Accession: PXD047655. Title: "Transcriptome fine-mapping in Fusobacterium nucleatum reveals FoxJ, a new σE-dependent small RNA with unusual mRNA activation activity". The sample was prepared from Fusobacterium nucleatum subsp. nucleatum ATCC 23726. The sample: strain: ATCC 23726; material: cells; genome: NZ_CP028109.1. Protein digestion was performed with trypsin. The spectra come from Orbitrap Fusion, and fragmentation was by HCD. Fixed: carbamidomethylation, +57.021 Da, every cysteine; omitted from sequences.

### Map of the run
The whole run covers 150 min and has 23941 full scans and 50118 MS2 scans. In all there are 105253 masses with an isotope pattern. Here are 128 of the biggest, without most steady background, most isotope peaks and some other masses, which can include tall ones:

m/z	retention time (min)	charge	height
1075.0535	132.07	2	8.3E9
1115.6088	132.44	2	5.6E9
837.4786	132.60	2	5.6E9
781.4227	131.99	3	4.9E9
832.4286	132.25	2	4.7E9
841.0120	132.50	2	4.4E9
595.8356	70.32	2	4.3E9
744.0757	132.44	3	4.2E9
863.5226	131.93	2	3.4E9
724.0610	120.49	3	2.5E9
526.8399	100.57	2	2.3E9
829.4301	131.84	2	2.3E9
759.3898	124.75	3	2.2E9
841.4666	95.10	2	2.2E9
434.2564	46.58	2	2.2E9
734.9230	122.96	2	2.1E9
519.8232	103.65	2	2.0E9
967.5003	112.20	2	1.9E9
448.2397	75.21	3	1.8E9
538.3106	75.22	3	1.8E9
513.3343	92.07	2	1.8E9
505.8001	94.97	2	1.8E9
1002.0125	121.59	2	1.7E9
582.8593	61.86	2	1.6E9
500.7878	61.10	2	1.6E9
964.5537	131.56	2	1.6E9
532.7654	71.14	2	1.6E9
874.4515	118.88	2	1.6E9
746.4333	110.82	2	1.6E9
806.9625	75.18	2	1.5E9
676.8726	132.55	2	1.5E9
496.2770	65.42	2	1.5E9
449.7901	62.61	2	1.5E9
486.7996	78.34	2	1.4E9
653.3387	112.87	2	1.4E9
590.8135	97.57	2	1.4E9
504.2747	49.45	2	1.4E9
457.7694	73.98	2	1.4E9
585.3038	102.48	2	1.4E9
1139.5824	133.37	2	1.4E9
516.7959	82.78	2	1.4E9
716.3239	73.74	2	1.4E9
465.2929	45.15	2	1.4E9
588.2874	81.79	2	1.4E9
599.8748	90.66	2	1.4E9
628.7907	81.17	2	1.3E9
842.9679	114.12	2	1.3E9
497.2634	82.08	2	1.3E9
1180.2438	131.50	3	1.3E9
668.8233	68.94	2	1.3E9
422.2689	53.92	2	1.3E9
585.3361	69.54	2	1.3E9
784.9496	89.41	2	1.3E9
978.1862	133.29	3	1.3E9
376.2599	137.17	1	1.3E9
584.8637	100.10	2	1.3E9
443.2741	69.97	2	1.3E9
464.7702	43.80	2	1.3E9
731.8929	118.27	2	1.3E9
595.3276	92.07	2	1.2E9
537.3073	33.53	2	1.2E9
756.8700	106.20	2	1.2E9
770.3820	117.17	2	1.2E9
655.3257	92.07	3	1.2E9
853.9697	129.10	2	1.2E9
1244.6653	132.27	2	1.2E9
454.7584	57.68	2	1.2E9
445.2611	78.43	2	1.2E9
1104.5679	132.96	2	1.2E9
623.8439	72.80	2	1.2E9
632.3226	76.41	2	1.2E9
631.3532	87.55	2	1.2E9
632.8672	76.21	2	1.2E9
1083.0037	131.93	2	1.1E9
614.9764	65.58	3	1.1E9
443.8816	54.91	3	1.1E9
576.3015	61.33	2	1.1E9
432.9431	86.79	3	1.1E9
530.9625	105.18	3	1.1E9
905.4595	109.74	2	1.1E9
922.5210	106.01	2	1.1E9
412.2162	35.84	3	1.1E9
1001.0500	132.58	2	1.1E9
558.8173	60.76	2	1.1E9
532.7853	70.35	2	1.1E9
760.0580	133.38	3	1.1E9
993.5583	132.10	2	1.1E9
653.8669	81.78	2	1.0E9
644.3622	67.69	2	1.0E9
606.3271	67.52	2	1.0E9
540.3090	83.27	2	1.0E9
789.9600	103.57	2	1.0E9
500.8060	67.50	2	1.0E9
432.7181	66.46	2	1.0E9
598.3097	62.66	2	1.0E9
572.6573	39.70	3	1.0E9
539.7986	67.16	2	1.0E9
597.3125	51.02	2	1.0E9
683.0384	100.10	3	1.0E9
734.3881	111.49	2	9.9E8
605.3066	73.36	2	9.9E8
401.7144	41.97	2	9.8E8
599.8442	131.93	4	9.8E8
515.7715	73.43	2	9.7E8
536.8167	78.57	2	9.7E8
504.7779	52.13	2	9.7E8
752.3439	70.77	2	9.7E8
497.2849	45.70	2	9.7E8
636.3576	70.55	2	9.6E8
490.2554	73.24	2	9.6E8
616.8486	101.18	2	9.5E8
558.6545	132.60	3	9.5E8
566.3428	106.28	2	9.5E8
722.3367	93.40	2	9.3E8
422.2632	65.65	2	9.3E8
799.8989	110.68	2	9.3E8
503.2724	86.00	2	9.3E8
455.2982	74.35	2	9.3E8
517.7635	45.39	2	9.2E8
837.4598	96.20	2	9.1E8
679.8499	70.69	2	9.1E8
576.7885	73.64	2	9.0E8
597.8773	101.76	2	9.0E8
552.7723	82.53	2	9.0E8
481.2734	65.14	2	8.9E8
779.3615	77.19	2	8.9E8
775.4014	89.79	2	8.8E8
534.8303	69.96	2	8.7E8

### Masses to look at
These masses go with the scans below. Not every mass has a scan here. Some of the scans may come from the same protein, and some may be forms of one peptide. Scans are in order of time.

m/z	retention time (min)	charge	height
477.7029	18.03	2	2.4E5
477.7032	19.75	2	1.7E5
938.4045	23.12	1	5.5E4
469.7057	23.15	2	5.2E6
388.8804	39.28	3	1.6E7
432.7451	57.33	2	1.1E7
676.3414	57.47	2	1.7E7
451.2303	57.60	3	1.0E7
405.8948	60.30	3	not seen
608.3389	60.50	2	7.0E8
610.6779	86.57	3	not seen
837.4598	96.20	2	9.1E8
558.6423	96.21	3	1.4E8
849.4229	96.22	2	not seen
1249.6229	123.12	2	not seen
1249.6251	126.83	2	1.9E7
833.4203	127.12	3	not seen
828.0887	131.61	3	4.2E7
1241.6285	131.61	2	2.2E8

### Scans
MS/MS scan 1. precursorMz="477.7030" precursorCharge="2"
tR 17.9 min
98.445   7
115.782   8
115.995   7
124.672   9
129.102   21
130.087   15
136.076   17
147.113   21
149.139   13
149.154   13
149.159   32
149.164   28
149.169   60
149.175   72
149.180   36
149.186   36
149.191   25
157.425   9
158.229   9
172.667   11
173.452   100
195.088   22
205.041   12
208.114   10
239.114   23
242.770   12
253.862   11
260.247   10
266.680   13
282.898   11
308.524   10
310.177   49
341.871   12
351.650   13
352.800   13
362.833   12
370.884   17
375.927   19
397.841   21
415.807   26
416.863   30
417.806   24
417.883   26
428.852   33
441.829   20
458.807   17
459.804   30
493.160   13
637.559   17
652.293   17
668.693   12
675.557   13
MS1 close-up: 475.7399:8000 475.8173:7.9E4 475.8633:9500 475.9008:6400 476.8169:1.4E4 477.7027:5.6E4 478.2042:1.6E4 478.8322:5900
Candidate peptides:
* THM[Oxidation]GSDYK	probable
Source protein: Chaperone protein DnaK (dnaK, Q8RH05)
Fragment matches:
129.10  y1-H2O
130.09  y1-NH3
136.08  imm. Y
147.11  y1
239.11  b2
310.18  y2
652.29  y6-CH4SO

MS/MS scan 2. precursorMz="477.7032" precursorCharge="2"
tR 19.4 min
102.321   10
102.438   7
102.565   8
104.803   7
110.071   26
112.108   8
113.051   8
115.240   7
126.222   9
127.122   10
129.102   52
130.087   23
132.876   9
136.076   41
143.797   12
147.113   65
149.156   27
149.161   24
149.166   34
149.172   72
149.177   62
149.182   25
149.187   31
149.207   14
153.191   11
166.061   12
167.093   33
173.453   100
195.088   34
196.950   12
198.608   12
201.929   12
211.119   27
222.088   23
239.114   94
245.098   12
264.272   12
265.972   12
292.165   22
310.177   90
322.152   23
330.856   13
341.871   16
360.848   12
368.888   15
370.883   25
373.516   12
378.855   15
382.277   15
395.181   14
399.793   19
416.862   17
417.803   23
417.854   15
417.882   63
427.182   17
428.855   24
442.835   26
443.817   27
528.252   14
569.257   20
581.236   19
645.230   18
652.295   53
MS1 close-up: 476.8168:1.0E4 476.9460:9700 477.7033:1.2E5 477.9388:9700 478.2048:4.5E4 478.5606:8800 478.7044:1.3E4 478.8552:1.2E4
Same precursor as scan 1, but 2 min later. Recurring here: that scan's b2, y1 and y2.
Candidate peptides:
* THM[Oxidation]GSDYK	secure
Source protein: Chaperone protein DnaK (dnaK, Q8RH05)
Fragment matches:
110.07  imm. H
129.10  y1-H2O
130.09  y1-NH3
136.08  imm. Y
147.11  y1
211.12  a2
222.09  b4++
239.11  b2
292.17  y2-H2O
310.18  y2
322.15  b3-CH4SO
395.18  y7-CH4SO++
427.18  y7++
569.26  y5
581.24  b6-CH4SO
645.23  b6
652.30  y6-CH4SO

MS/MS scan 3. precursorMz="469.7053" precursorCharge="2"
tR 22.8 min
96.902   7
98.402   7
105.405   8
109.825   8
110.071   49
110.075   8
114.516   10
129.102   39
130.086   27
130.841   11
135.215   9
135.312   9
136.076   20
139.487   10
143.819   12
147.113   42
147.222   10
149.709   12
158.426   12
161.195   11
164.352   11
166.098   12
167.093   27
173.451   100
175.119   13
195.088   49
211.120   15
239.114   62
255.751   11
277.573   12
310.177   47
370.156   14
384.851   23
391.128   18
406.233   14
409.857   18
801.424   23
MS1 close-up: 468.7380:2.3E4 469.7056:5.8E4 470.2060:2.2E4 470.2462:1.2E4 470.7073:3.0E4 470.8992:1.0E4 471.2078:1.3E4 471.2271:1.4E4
Relative to scan 1, this peptide measures about 16.00 Da lighter. Recurring here: scan 1's b2, y1 and y2.
Candidate peptides:
* THMGSDYK	probable
Source protein: Chaperone protein DnaK (dnaK, Q8RH05)
Fragment matches:
110.07  imm. H
129.10  y1-H2O
130.09  y1-NH3
136.08  imm. Y
147.11  y1
211.12  a2
239.11  b2
310.18  y2
370.16  b3
391.13  int(MGSD)

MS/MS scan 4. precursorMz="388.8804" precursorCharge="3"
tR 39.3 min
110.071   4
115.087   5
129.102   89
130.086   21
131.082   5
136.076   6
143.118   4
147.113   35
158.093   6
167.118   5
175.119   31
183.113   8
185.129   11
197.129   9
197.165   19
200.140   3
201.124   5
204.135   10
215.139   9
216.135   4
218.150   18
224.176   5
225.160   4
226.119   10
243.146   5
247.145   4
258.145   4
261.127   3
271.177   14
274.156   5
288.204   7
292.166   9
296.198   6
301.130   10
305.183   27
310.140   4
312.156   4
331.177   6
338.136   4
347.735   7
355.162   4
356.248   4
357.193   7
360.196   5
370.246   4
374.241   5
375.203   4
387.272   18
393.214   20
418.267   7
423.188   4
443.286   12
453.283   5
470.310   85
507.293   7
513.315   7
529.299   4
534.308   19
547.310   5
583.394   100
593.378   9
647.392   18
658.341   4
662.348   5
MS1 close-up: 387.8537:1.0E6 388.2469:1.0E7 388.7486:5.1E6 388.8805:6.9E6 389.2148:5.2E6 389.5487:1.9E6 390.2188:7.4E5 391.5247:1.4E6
Candidate peptides:
* KYTPQEISAK	secure
Source protein: Chaperone protein DnaK (dnaK, Q8RH05)
Fragment matches:
129.10  y1-H2O
130.09  y1-NH3
136.08  imm. Y
147.11  y1
200.14  y2-H2O
201.12  y2-NH3
218.15  y2
258.15  y7+++
274.16  y5++
292.17  b2
305.18  y3
355.16  int(PQE)
375.20  b3-H2O
393.21  b3
418.27  y4
529.30  y5-H2O
547.31  y5
658.34  y6-NH3

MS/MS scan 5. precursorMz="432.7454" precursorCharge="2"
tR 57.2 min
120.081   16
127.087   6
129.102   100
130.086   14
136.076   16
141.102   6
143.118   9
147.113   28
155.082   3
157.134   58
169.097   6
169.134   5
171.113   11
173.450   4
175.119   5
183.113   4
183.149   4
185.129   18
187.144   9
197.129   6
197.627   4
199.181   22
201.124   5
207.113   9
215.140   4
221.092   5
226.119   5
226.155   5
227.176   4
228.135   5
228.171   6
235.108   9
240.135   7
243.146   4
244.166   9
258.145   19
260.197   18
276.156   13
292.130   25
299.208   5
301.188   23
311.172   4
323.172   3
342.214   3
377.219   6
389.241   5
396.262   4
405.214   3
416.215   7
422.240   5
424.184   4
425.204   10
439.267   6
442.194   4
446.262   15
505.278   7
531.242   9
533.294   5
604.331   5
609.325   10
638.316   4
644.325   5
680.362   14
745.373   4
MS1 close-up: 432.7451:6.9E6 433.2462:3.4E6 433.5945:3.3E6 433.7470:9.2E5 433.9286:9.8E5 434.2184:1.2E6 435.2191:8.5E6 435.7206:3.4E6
Candidate peptides:
* ALAYGLEK	secure
Source protein: Chaperone protein DnaK (dnaK, Q8RH05)
Fragment matches:
129.10  y1-H2O
130.09  y1-NH3
136.08  imm. Y
147.11  y1
157.13  a2
185.13  b2
228.17  a3
258.15  y2-H2O
276.16  y2
292.13  int(AYG)
389.24  y3
405.21  int(LAYG)
446.26  y4
609.33  y5
680.36  y6

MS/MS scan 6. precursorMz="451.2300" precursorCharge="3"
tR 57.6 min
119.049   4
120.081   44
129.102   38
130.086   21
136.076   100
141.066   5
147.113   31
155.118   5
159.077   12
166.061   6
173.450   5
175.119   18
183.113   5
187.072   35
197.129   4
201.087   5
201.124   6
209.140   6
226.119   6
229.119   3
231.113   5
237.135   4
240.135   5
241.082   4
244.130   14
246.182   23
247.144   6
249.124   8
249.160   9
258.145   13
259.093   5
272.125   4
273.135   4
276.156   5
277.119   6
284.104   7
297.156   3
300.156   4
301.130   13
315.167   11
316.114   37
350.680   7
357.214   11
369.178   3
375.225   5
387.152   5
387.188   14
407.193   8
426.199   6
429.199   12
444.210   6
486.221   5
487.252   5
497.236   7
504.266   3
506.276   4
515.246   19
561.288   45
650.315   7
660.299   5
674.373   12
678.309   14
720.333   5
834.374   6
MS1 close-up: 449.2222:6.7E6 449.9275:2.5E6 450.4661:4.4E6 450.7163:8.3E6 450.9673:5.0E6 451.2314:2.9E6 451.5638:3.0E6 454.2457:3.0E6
Candidate peptides:
* KDAEAYLGEEVK	secure
Source protein: Chaperone protein DnaK (dnaK, Q8RH05)
Fragment matches:
129.10  y1-H2O
130.09  y1-NH3
136.08  imm. Y
147.11  y1
159.08  int(DA-CO)
187.07  int(DA)
201.09  int(AE)
201.12  int(EV-CO)
226.12  b2-H2O
229.12  int(EV)
241.08  int(EE-H2O)
244.13  b2
246.18  y2
249.12  b5-H2O++
259.09  int(EE)
272.13  int(AEA)
297.16  b3-H2O
300.16  int(LGE)
315.17  b3
316.11  int(DAE)
357.21  y3-H2O
375.23  y3
387.15  int(DAEA)
426.20  b4-H2O
429.20  int(LGEE)
444.21  b4
487.25  a5
497.24  b5-H2O
504.27  y4
515.25  b5
561.29  y5
650.32  a6
660.30  b6-H2O
674.37  y6
678.31  b6

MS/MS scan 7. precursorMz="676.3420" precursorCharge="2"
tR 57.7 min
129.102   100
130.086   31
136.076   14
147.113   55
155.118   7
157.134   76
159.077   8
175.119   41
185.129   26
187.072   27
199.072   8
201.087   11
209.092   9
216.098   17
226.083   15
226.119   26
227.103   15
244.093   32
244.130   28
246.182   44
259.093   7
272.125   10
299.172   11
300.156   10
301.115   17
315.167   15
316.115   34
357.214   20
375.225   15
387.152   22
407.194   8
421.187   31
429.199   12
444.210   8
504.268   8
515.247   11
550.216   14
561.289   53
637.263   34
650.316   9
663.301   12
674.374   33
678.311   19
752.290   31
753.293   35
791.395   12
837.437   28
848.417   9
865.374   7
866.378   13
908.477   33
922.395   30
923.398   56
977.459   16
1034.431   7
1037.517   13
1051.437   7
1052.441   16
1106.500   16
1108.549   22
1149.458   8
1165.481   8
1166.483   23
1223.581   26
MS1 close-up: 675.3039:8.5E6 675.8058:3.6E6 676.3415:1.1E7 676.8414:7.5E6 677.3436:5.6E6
Same neutral mass as scan 6, at another charge and at about the same time. Shared peaks include scan 6's b5, b6, y1, y2, y3, y4, y5 and y6.
Candidate peptides:
* KDAEAYLGEEVK	secure
Source protein: Chaperone protein DnaK (dnaK, Q8RH05)
Fragment matches:
129.10  y1-H2O
130.09  y1-NH3
136.08  imm. Y
147.11  y1
159.08  int(DA-CO)
187.07  int(DA)
201.09  int(AE)
226.12  b2-H2O
227.10  b2-NH3
244.13  b2
246.18  y2
259.09  int(EE)
272.13  int(AEA)
300.16  int(LGE)
315.17  b3
316.12  int(DAE)
357.21  y3-H2O
375.23  y3
387.15  int(DAEA)
429.20  int(LGEE)
444.21  b4
504.27  y4
515.25  b5
561.29  y5
650.32  a6
674.37  y6
678.31  b6
791.40  b7
837.44  y7
848.42  b8
908.48  y8
977.46  b9
1037.52  y9
1106.50  b10
1108.55  y10
1223.58  y11
Looks chimeric with: AINEGIDTDMDR, 2+, precursor 675.30. Ions: y1 175.12, b2 185.13, b3 299.17, y3 421.19, y5 637.26, y6 752.29, y7 865.37, y8 922.40, y9 1051.44, y10 1165.48

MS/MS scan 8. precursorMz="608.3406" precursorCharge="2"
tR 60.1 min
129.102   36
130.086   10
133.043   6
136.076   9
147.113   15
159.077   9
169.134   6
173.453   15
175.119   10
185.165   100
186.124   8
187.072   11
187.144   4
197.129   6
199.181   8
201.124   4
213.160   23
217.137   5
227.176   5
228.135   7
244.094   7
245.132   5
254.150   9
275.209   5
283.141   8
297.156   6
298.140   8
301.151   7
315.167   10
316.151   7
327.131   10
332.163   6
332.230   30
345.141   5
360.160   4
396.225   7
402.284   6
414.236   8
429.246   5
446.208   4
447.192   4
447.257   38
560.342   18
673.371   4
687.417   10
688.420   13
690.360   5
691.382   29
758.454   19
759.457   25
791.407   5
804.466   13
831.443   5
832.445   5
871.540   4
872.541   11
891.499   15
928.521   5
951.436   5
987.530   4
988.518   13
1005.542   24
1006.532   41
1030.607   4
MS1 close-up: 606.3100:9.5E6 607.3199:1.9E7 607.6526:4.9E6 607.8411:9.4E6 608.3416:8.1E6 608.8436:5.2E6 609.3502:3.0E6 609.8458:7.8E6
Candidate peptides:
* DAGTIAGLDVKR	probable
Source protein: Chaperone protein DnaK (dnaK, Q8RH05)
Fragment matches:
159.08  a2
175.12  y1
187.07  b2
244.09  b3
327.13  b4-H2O
345.14  b4
402.28  y3
687.42  y6
758.45  y7
871.54  y8

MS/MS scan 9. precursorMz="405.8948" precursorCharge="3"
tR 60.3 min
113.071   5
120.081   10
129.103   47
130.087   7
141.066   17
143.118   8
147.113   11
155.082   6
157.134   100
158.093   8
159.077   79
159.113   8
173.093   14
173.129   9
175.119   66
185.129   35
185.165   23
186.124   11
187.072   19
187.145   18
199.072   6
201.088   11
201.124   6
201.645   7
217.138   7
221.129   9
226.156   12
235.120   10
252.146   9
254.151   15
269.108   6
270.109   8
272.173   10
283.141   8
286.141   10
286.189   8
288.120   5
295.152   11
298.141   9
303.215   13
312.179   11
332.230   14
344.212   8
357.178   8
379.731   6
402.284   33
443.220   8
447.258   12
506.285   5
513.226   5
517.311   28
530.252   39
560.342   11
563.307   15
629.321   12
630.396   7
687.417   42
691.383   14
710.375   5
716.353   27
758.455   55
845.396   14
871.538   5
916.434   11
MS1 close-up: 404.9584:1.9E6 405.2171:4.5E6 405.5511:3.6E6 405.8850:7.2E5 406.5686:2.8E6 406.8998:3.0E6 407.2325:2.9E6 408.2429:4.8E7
The same neutral mass as scan 8, at another charge and at about the same time. Shared peaks include scan 8's b2, y1, y3, y6, y7 and y8.
Candidate peptides:
* DAGTIAGLDVKR	secure
Source protein: Chaperone protein DnaK (dnaK, Q8RH05)
Fragment matches:
158.09  y1-NH3
159.08  a2
175.12  y1
187.07  b2
201.65  y3++
286.14  int(GLD)
286.19  y2-NH3
303.22  y2
344.21  y6++
357.18  int(AGLD)
379.73  y7++
402.28  y3
517.31  y4
630.40  y5
687.42  y6
758.46  y7
871.54  y8
Looks chimeric with: AILAESVSMHR, 3+, precursor 405.22. Ions: b2 185.13, y2 312.18, y3 443.22, y4 530.25, y5 629.32, y6 716.35, y7 845.40, y8 916.43

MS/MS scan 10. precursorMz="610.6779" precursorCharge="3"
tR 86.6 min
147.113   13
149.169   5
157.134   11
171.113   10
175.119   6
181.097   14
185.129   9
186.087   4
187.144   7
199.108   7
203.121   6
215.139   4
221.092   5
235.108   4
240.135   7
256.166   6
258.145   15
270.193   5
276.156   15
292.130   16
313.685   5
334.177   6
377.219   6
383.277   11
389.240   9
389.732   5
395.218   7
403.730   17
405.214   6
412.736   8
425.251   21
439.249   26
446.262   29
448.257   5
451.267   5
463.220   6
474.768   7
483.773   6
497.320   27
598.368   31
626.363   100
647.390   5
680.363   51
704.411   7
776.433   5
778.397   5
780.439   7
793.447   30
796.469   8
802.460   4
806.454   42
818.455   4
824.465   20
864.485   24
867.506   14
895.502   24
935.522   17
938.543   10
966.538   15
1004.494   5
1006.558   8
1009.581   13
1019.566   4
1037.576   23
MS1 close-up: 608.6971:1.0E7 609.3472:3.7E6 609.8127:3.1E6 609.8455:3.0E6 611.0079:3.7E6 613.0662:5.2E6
Compared with scan 5, this peptide measures about 965.54 Da heavier. The peaks in common include scan 5's y1, y2, y3, y4 and y6.
Candidate peptides:
* RIINEPTAAALAYGLEK	secure
Source protein: Chaperone protein DnaK (dnaK, Q8RH05)
Fragment matches:
147.11  y1
157.13  int(AL-CO)
171.11  int(GL)
181.10  int(PT-H2O)
185.13  int(AL)
199.11  int(PT)
221.09  int(YG)
235.11  int(AY)
256.17  int(AAL)
258.15  y2-H2O
270.19  b2
276.16  y2
292.13  int(AYG)
313.69  b5++
334.18  int(YGL)
383.28  b3
389.24  y3
403.73  b7-H2O++
405.21  int(LAYG)
412.74  b7++
439.25  b8-H2O++
446.26  y4
448.26  b8++
463.22  int(YGLE)
474.77  b9-H2O++
483.77  b9++
497.32  b4
598.37  a5
626.36  b5
680.36  y6
793.45  y7
796.47  a7
806.45  b7-H2O
824.47  b7
864.49  y8
867.51  a8
895.50  b8
935.52  y9
938.54  a9
966.54  b9
1006.56  y10
1009.58  a10
1019.57  b10-H2O
1037.58  b10

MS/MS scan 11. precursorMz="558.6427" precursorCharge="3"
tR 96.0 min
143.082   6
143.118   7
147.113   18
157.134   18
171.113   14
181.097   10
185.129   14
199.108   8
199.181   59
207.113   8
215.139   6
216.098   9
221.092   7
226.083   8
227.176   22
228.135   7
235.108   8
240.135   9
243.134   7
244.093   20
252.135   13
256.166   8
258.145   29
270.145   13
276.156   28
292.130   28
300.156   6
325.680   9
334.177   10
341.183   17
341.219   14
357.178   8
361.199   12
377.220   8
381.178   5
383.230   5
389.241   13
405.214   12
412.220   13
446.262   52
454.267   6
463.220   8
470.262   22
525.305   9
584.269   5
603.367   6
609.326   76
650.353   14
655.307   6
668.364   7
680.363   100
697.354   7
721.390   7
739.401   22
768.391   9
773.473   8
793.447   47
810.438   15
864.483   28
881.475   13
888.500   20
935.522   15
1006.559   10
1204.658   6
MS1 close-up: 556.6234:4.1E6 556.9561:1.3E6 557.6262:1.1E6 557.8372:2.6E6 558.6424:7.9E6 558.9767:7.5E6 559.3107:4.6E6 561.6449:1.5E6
Compared with scan 10, the neutral mass is about 156.11 Da lighter. Shared peaks include scan 10's y2, y3, y4, y6, y7, y8, y9 and y10. Shifted by that mass: that scan's b3 to 227.18 (b2 here), b4 to 341.22 (b3 here), b5 to 470.26 (b4 here), b7 to 668.36 (b6 here), b8 to 739.40 (b7 here).
Candidate peptides:
* IINEPTAAALAYGLEK	secure
Source protein: Chaperone protein DnaK (dnaK, Q8RH05)
Fragment matches:
143.08  int(AA)
143.12  int(GL-CO)
147.11  y1
157.13  int(AL-CO)
171.11  int(GL)
181.10  int(PT-H2O)
185.13  int(AL)
199.11  int(PT)
199.18  a2
207.11  int(AY-CO)
215.14  int(LE-CO)
216.10  int(NE-CO)
221.09  int(YG)
226.08  int(NE-H2O)
227.18  b2
228.14  int(IN)
235.11  int(AY)
243.13  int(LE)
244.09  int(NE)
252.14  int(PTA-H2O)
256.17  int(AAL)
258.15  y2-H2O
270.15  int(PTA)
276.16  y2
292.13  int(AYG)
300.16  int(GLE)
334.18  int(YGL)
341.18  int(PTAA)
341.22  b3
357.18  int(INE)
389.24  y3
405.21  int(LAYG)
412.22  int(PTAAA)
446.26  y4
463.22  int(YGLE)
470.26  b4
525.31  int(PTAAAL)
609.33  y5
650.35  b6-H2O
668.36  b6
680.36  y6
721.39  b7-H2O
739.40  b7
793.45  y7
810.44  b8
864.48  y8
881.48  b9
935.52  y9
1006.56  y10
1204.66  y12

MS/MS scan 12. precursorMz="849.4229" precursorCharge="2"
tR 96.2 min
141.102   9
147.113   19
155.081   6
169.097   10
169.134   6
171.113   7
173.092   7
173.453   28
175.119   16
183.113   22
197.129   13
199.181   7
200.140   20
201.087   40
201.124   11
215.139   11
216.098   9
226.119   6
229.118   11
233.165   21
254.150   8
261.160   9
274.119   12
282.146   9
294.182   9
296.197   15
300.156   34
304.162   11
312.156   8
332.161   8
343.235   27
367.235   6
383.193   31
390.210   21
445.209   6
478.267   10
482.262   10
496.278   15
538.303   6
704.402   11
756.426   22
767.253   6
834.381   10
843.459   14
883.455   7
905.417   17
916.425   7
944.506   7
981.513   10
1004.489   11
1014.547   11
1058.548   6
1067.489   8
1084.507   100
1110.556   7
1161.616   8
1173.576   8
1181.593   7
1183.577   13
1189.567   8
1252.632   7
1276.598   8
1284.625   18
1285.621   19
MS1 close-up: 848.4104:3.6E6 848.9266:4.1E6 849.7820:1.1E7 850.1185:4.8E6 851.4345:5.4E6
Candidate peptides:
* EAVITVPAYFTDSQR isolated at M+1	favoured
Source protein: Chaperone protein DnaK (dnaK, Q8RH05), if the peptide is right
Fragment matches:
173.09  a2
175.12  y1
201.09  b2
282.15  b3-H2O
300.16  b3
332.16  int(PAY)
390.21  y3
496.28  b5-H2O
916.43  y7
944.51  b9
1067.49  y9-NH3
1084.51  y9
1183.58  y10
1284.63  y11
1285.62  y11 13C

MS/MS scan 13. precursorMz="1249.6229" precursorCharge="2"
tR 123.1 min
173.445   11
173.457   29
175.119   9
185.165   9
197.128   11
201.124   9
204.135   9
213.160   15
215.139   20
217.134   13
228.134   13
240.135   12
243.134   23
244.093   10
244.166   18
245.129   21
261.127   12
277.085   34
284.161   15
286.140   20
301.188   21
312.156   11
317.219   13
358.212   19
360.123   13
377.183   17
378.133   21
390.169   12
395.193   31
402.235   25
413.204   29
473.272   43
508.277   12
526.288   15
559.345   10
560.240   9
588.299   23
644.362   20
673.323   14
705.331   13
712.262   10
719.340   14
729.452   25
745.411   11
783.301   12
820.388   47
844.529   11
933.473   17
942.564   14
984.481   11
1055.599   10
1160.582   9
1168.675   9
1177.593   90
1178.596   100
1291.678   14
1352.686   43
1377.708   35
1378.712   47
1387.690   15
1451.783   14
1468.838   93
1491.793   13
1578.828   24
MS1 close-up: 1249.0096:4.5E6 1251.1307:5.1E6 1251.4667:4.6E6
Candidate peptides:
* ELSTLM[Oxidation]ETSISLPFITMDATGPK	secure
Source protein: Chaperone protein DnaK (dnaK, Q8RH05)
Fragment matches:
215.14  a2
243.13  b2
244.17  y2
284.16  y3-NH3
301.19  y3
312.16  b3-H2O
358.21  int(LPF)
360.12  int(M[Oxidation]ET-H2O)
378.13  int(M[Oxidation]ET)
390.17  int(LM[Oxidation]E)
402.24  y4
413.20  b4-H2O
473.27  y5
526.29  b5-H2O
588.30  y6
673.32  b6-H2O
705.33  int(PFITMD)
719.34  y7
933.47  y9
1177.59  y11
1178.60  y11 13C
1377.71  y13
1378.71  y13 13C

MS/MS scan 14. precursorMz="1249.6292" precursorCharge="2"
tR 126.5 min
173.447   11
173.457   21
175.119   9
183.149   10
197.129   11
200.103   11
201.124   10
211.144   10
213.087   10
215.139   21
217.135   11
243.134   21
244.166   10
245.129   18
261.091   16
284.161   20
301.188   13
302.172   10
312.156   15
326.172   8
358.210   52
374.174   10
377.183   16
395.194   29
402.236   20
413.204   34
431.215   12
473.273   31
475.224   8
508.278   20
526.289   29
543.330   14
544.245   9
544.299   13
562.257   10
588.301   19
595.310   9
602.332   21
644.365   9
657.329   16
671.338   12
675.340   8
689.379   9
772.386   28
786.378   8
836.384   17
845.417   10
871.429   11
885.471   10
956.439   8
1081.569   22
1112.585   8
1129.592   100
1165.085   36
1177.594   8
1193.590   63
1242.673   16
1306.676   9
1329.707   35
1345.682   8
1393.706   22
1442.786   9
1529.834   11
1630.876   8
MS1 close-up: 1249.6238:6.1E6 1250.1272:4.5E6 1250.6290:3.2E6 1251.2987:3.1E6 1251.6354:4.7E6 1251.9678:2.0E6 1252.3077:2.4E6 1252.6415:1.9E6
Same precursor as scan 13, but 3 min later. A modification may sit on another residue here, which would move the fragments between the two sites. Shared peaks include scan 13's b2, y2, y3, y4, y5 and y6.
Candidate peptides:
* ELSTLMETSISLPFITM[Oxidation]DATGPK	secure
Source protein: Chaperone protein DnaK (dnaK, Q8RH05)
Fragment matches:
215.14  a2
243.13  b2
244.17  y2
284.16  y3-NH3
301.19  y3
302.17  a3
312.16  b3-H2O
358.21  int(LPF)
374.17  int(LME)
402.24  y4
413.20  b4-H2O
431.22  b4
473.27  y5
475.22  int(TLME)
526.29  b5-H2O
544.30  b5
588.30  y6
657.33  b6-H2O
671.34  y7-CH4SO
675.34  b6
772.39  y8-CH4SO
786.38  b7-H2O
836.38  y8
885.47  y9-CH4SO
1129.59  y11-CH4SO
1193.59  y11
1242.67  y12-CH4SO
1306.68  y12
1329.71  y13-CH4SO
1393.71  y13
1442.79  y14-CH4SO
1529.83  y15-CH4SO
1630.88  y16-CH4SO

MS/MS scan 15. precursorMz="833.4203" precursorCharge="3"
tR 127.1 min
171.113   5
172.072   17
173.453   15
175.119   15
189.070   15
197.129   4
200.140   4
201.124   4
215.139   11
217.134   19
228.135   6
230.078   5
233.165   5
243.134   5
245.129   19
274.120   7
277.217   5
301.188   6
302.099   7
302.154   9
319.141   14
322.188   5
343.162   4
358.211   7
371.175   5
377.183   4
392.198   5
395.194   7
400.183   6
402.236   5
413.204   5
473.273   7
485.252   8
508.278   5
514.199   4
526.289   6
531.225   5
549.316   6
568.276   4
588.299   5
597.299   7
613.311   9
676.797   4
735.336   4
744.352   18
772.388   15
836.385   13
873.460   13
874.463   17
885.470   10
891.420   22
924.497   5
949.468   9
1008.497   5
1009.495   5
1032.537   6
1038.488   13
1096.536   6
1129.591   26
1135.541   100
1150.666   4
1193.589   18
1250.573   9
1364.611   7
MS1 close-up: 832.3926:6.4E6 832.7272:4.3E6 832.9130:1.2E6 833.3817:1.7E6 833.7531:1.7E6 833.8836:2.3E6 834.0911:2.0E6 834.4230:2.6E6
The same neutral mass as scan 14, in a different charge state. Recurring here: that scan's b2, y3, y4, y5, y6, y8 and y11.
Candidate peptides:
* ELSTLMETSISLPFITM[Oxidation]DATGPK	probable
Source protein: Chaperone protein DnaK (dnaK, Q8RH05)
Fragment matches:
215.14  a2
228.14  y5-H2O++
243.13  b2
301.19  y3
402.24  y4
413.20  b4-H2O
473.27  y5
526.29  b5-H2O
588.30  y6
597.30  y11++
735.34  y7
772.39  y8-CH4SO
836.39  y8
885.47  y9-CH4SO
949.47  y9
1032.54  y10-CH4SO
1096.54  y10
1129.59  y11-CH4SO
1193.59  y11

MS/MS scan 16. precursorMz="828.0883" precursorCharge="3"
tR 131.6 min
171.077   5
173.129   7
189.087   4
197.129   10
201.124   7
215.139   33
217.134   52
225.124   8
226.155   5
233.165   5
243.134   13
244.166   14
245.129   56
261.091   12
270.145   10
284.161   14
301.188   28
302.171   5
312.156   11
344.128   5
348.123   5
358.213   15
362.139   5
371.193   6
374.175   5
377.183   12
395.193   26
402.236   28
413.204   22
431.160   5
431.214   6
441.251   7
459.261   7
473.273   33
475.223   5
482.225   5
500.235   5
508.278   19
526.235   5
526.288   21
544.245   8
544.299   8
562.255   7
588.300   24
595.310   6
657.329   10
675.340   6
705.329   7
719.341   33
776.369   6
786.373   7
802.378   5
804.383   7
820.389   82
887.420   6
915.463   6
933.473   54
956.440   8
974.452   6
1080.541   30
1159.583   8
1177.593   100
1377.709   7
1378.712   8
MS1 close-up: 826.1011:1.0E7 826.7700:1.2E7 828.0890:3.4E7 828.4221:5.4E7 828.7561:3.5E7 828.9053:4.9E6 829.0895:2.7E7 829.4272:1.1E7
Compared with scan 13, this peptide measures about 15.99 Da lighter. Recurring here: that scan's y3, y4, y5, y6, y7, y9, y11 and y13.
Candidate peptides:
* ELSTLMETSISLPFITMDATGPK	secure
Source protein: Chaperone protein DnaK (dnaK, Q8RH05)
Fragment matches:
171.08  int(ST-H2O)
173.13  int(LS-CO)
189.09  int(ST)
201.12  int(LS)
215.14  a2
217.13  int(PF-CO)
225.12  b2-H2O
226.16  y2-H2O
243.13  b2
244.17  y2
245.13  int(PF)
261.09  int(ME)
284.16  y3-NH3
301.19  y3
302.17  a3
312.16  b3-H2O
344.13  int(MET-H2O)
348.12  int(TMD)
358.21  int(LPF)
362.14  int(MET)
374.18  int(LME)
402.24  y4
413.20  b4-H2O
431.21  b4
459.26  int(PFIT)
473.27  y5
475.22  int(TLME)
526.29  b5-H2O
544.30  b5
588.30  y6
657.33  b6-H2O
675.34  b6
705.33  int(PFITMD)
719.34  y7
786.37  b7-H2O
802.38  y8-H2O
804.38  b7
820.39  y8
887.42  b8-H2O
915.46  y9-H2O
933.47  y9
974.45  b9-H2O
1080.54  y10
1159.58  y11-H2O
1177.59  y11
1377.71  y13
1378.71  y13 13C

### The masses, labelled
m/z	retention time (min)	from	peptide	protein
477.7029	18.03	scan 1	THM[Oxidation]GSDYK	dnaK
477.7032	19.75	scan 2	THM[Oxidation]GSDYK	dnaK
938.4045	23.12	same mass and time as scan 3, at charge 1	THMGSDYK	dnaK
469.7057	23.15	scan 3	THMGSDYK	dnaK
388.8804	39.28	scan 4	KYTPQEISAK	dnaK
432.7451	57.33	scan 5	ALAYGLEK	dnaK
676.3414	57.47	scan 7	KDAEAYLGEEVK	dnaK
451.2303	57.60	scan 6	KDAEAYLGEEVK	dnaK
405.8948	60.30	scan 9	DAGTIAGLDVKR	dnaK
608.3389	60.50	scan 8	DAGTIAGLDVKR	dnaK
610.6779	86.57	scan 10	RIINEPTAAALAYGLEK	dnaK
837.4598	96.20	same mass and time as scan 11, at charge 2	IINEPTAAALAYGLEK	dnaK
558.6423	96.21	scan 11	IINEPTAAALAYGLEK	dnaK
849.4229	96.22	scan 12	EAVITVPAYFTDSQR isolated at M+1 (uncertain)	dnaK, if the peptide is right
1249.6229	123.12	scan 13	ELSTLM[Oxidation]ETSISLPFITMDATGPK	dnaK
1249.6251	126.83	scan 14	ELSTLMETSISLPFITM[Oxidation]DATGPK	dnaK
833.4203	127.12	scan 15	ELSTLMETSISLPFITM[Oxidation]DATGPK	dnaK
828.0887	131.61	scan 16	ELSTLMETSISLPFITMDATGPK	dnaK
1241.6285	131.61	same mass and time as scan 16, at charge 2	ELSTLMETSISLPFITMDATGPK	dnaK

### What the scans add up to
- Scans 1, 2, 3, 4, 5, 6, 7, 8, 9, 10, 11, 13, 14, 15 and 16: 8 peptides of Chaperone protein DnaK (dnaK, Q8RH05). These scans cover residues 71-78, 85-94, 101-112, 132-159 and 243-265 of its 607 residues. Scan 12 may belong here too.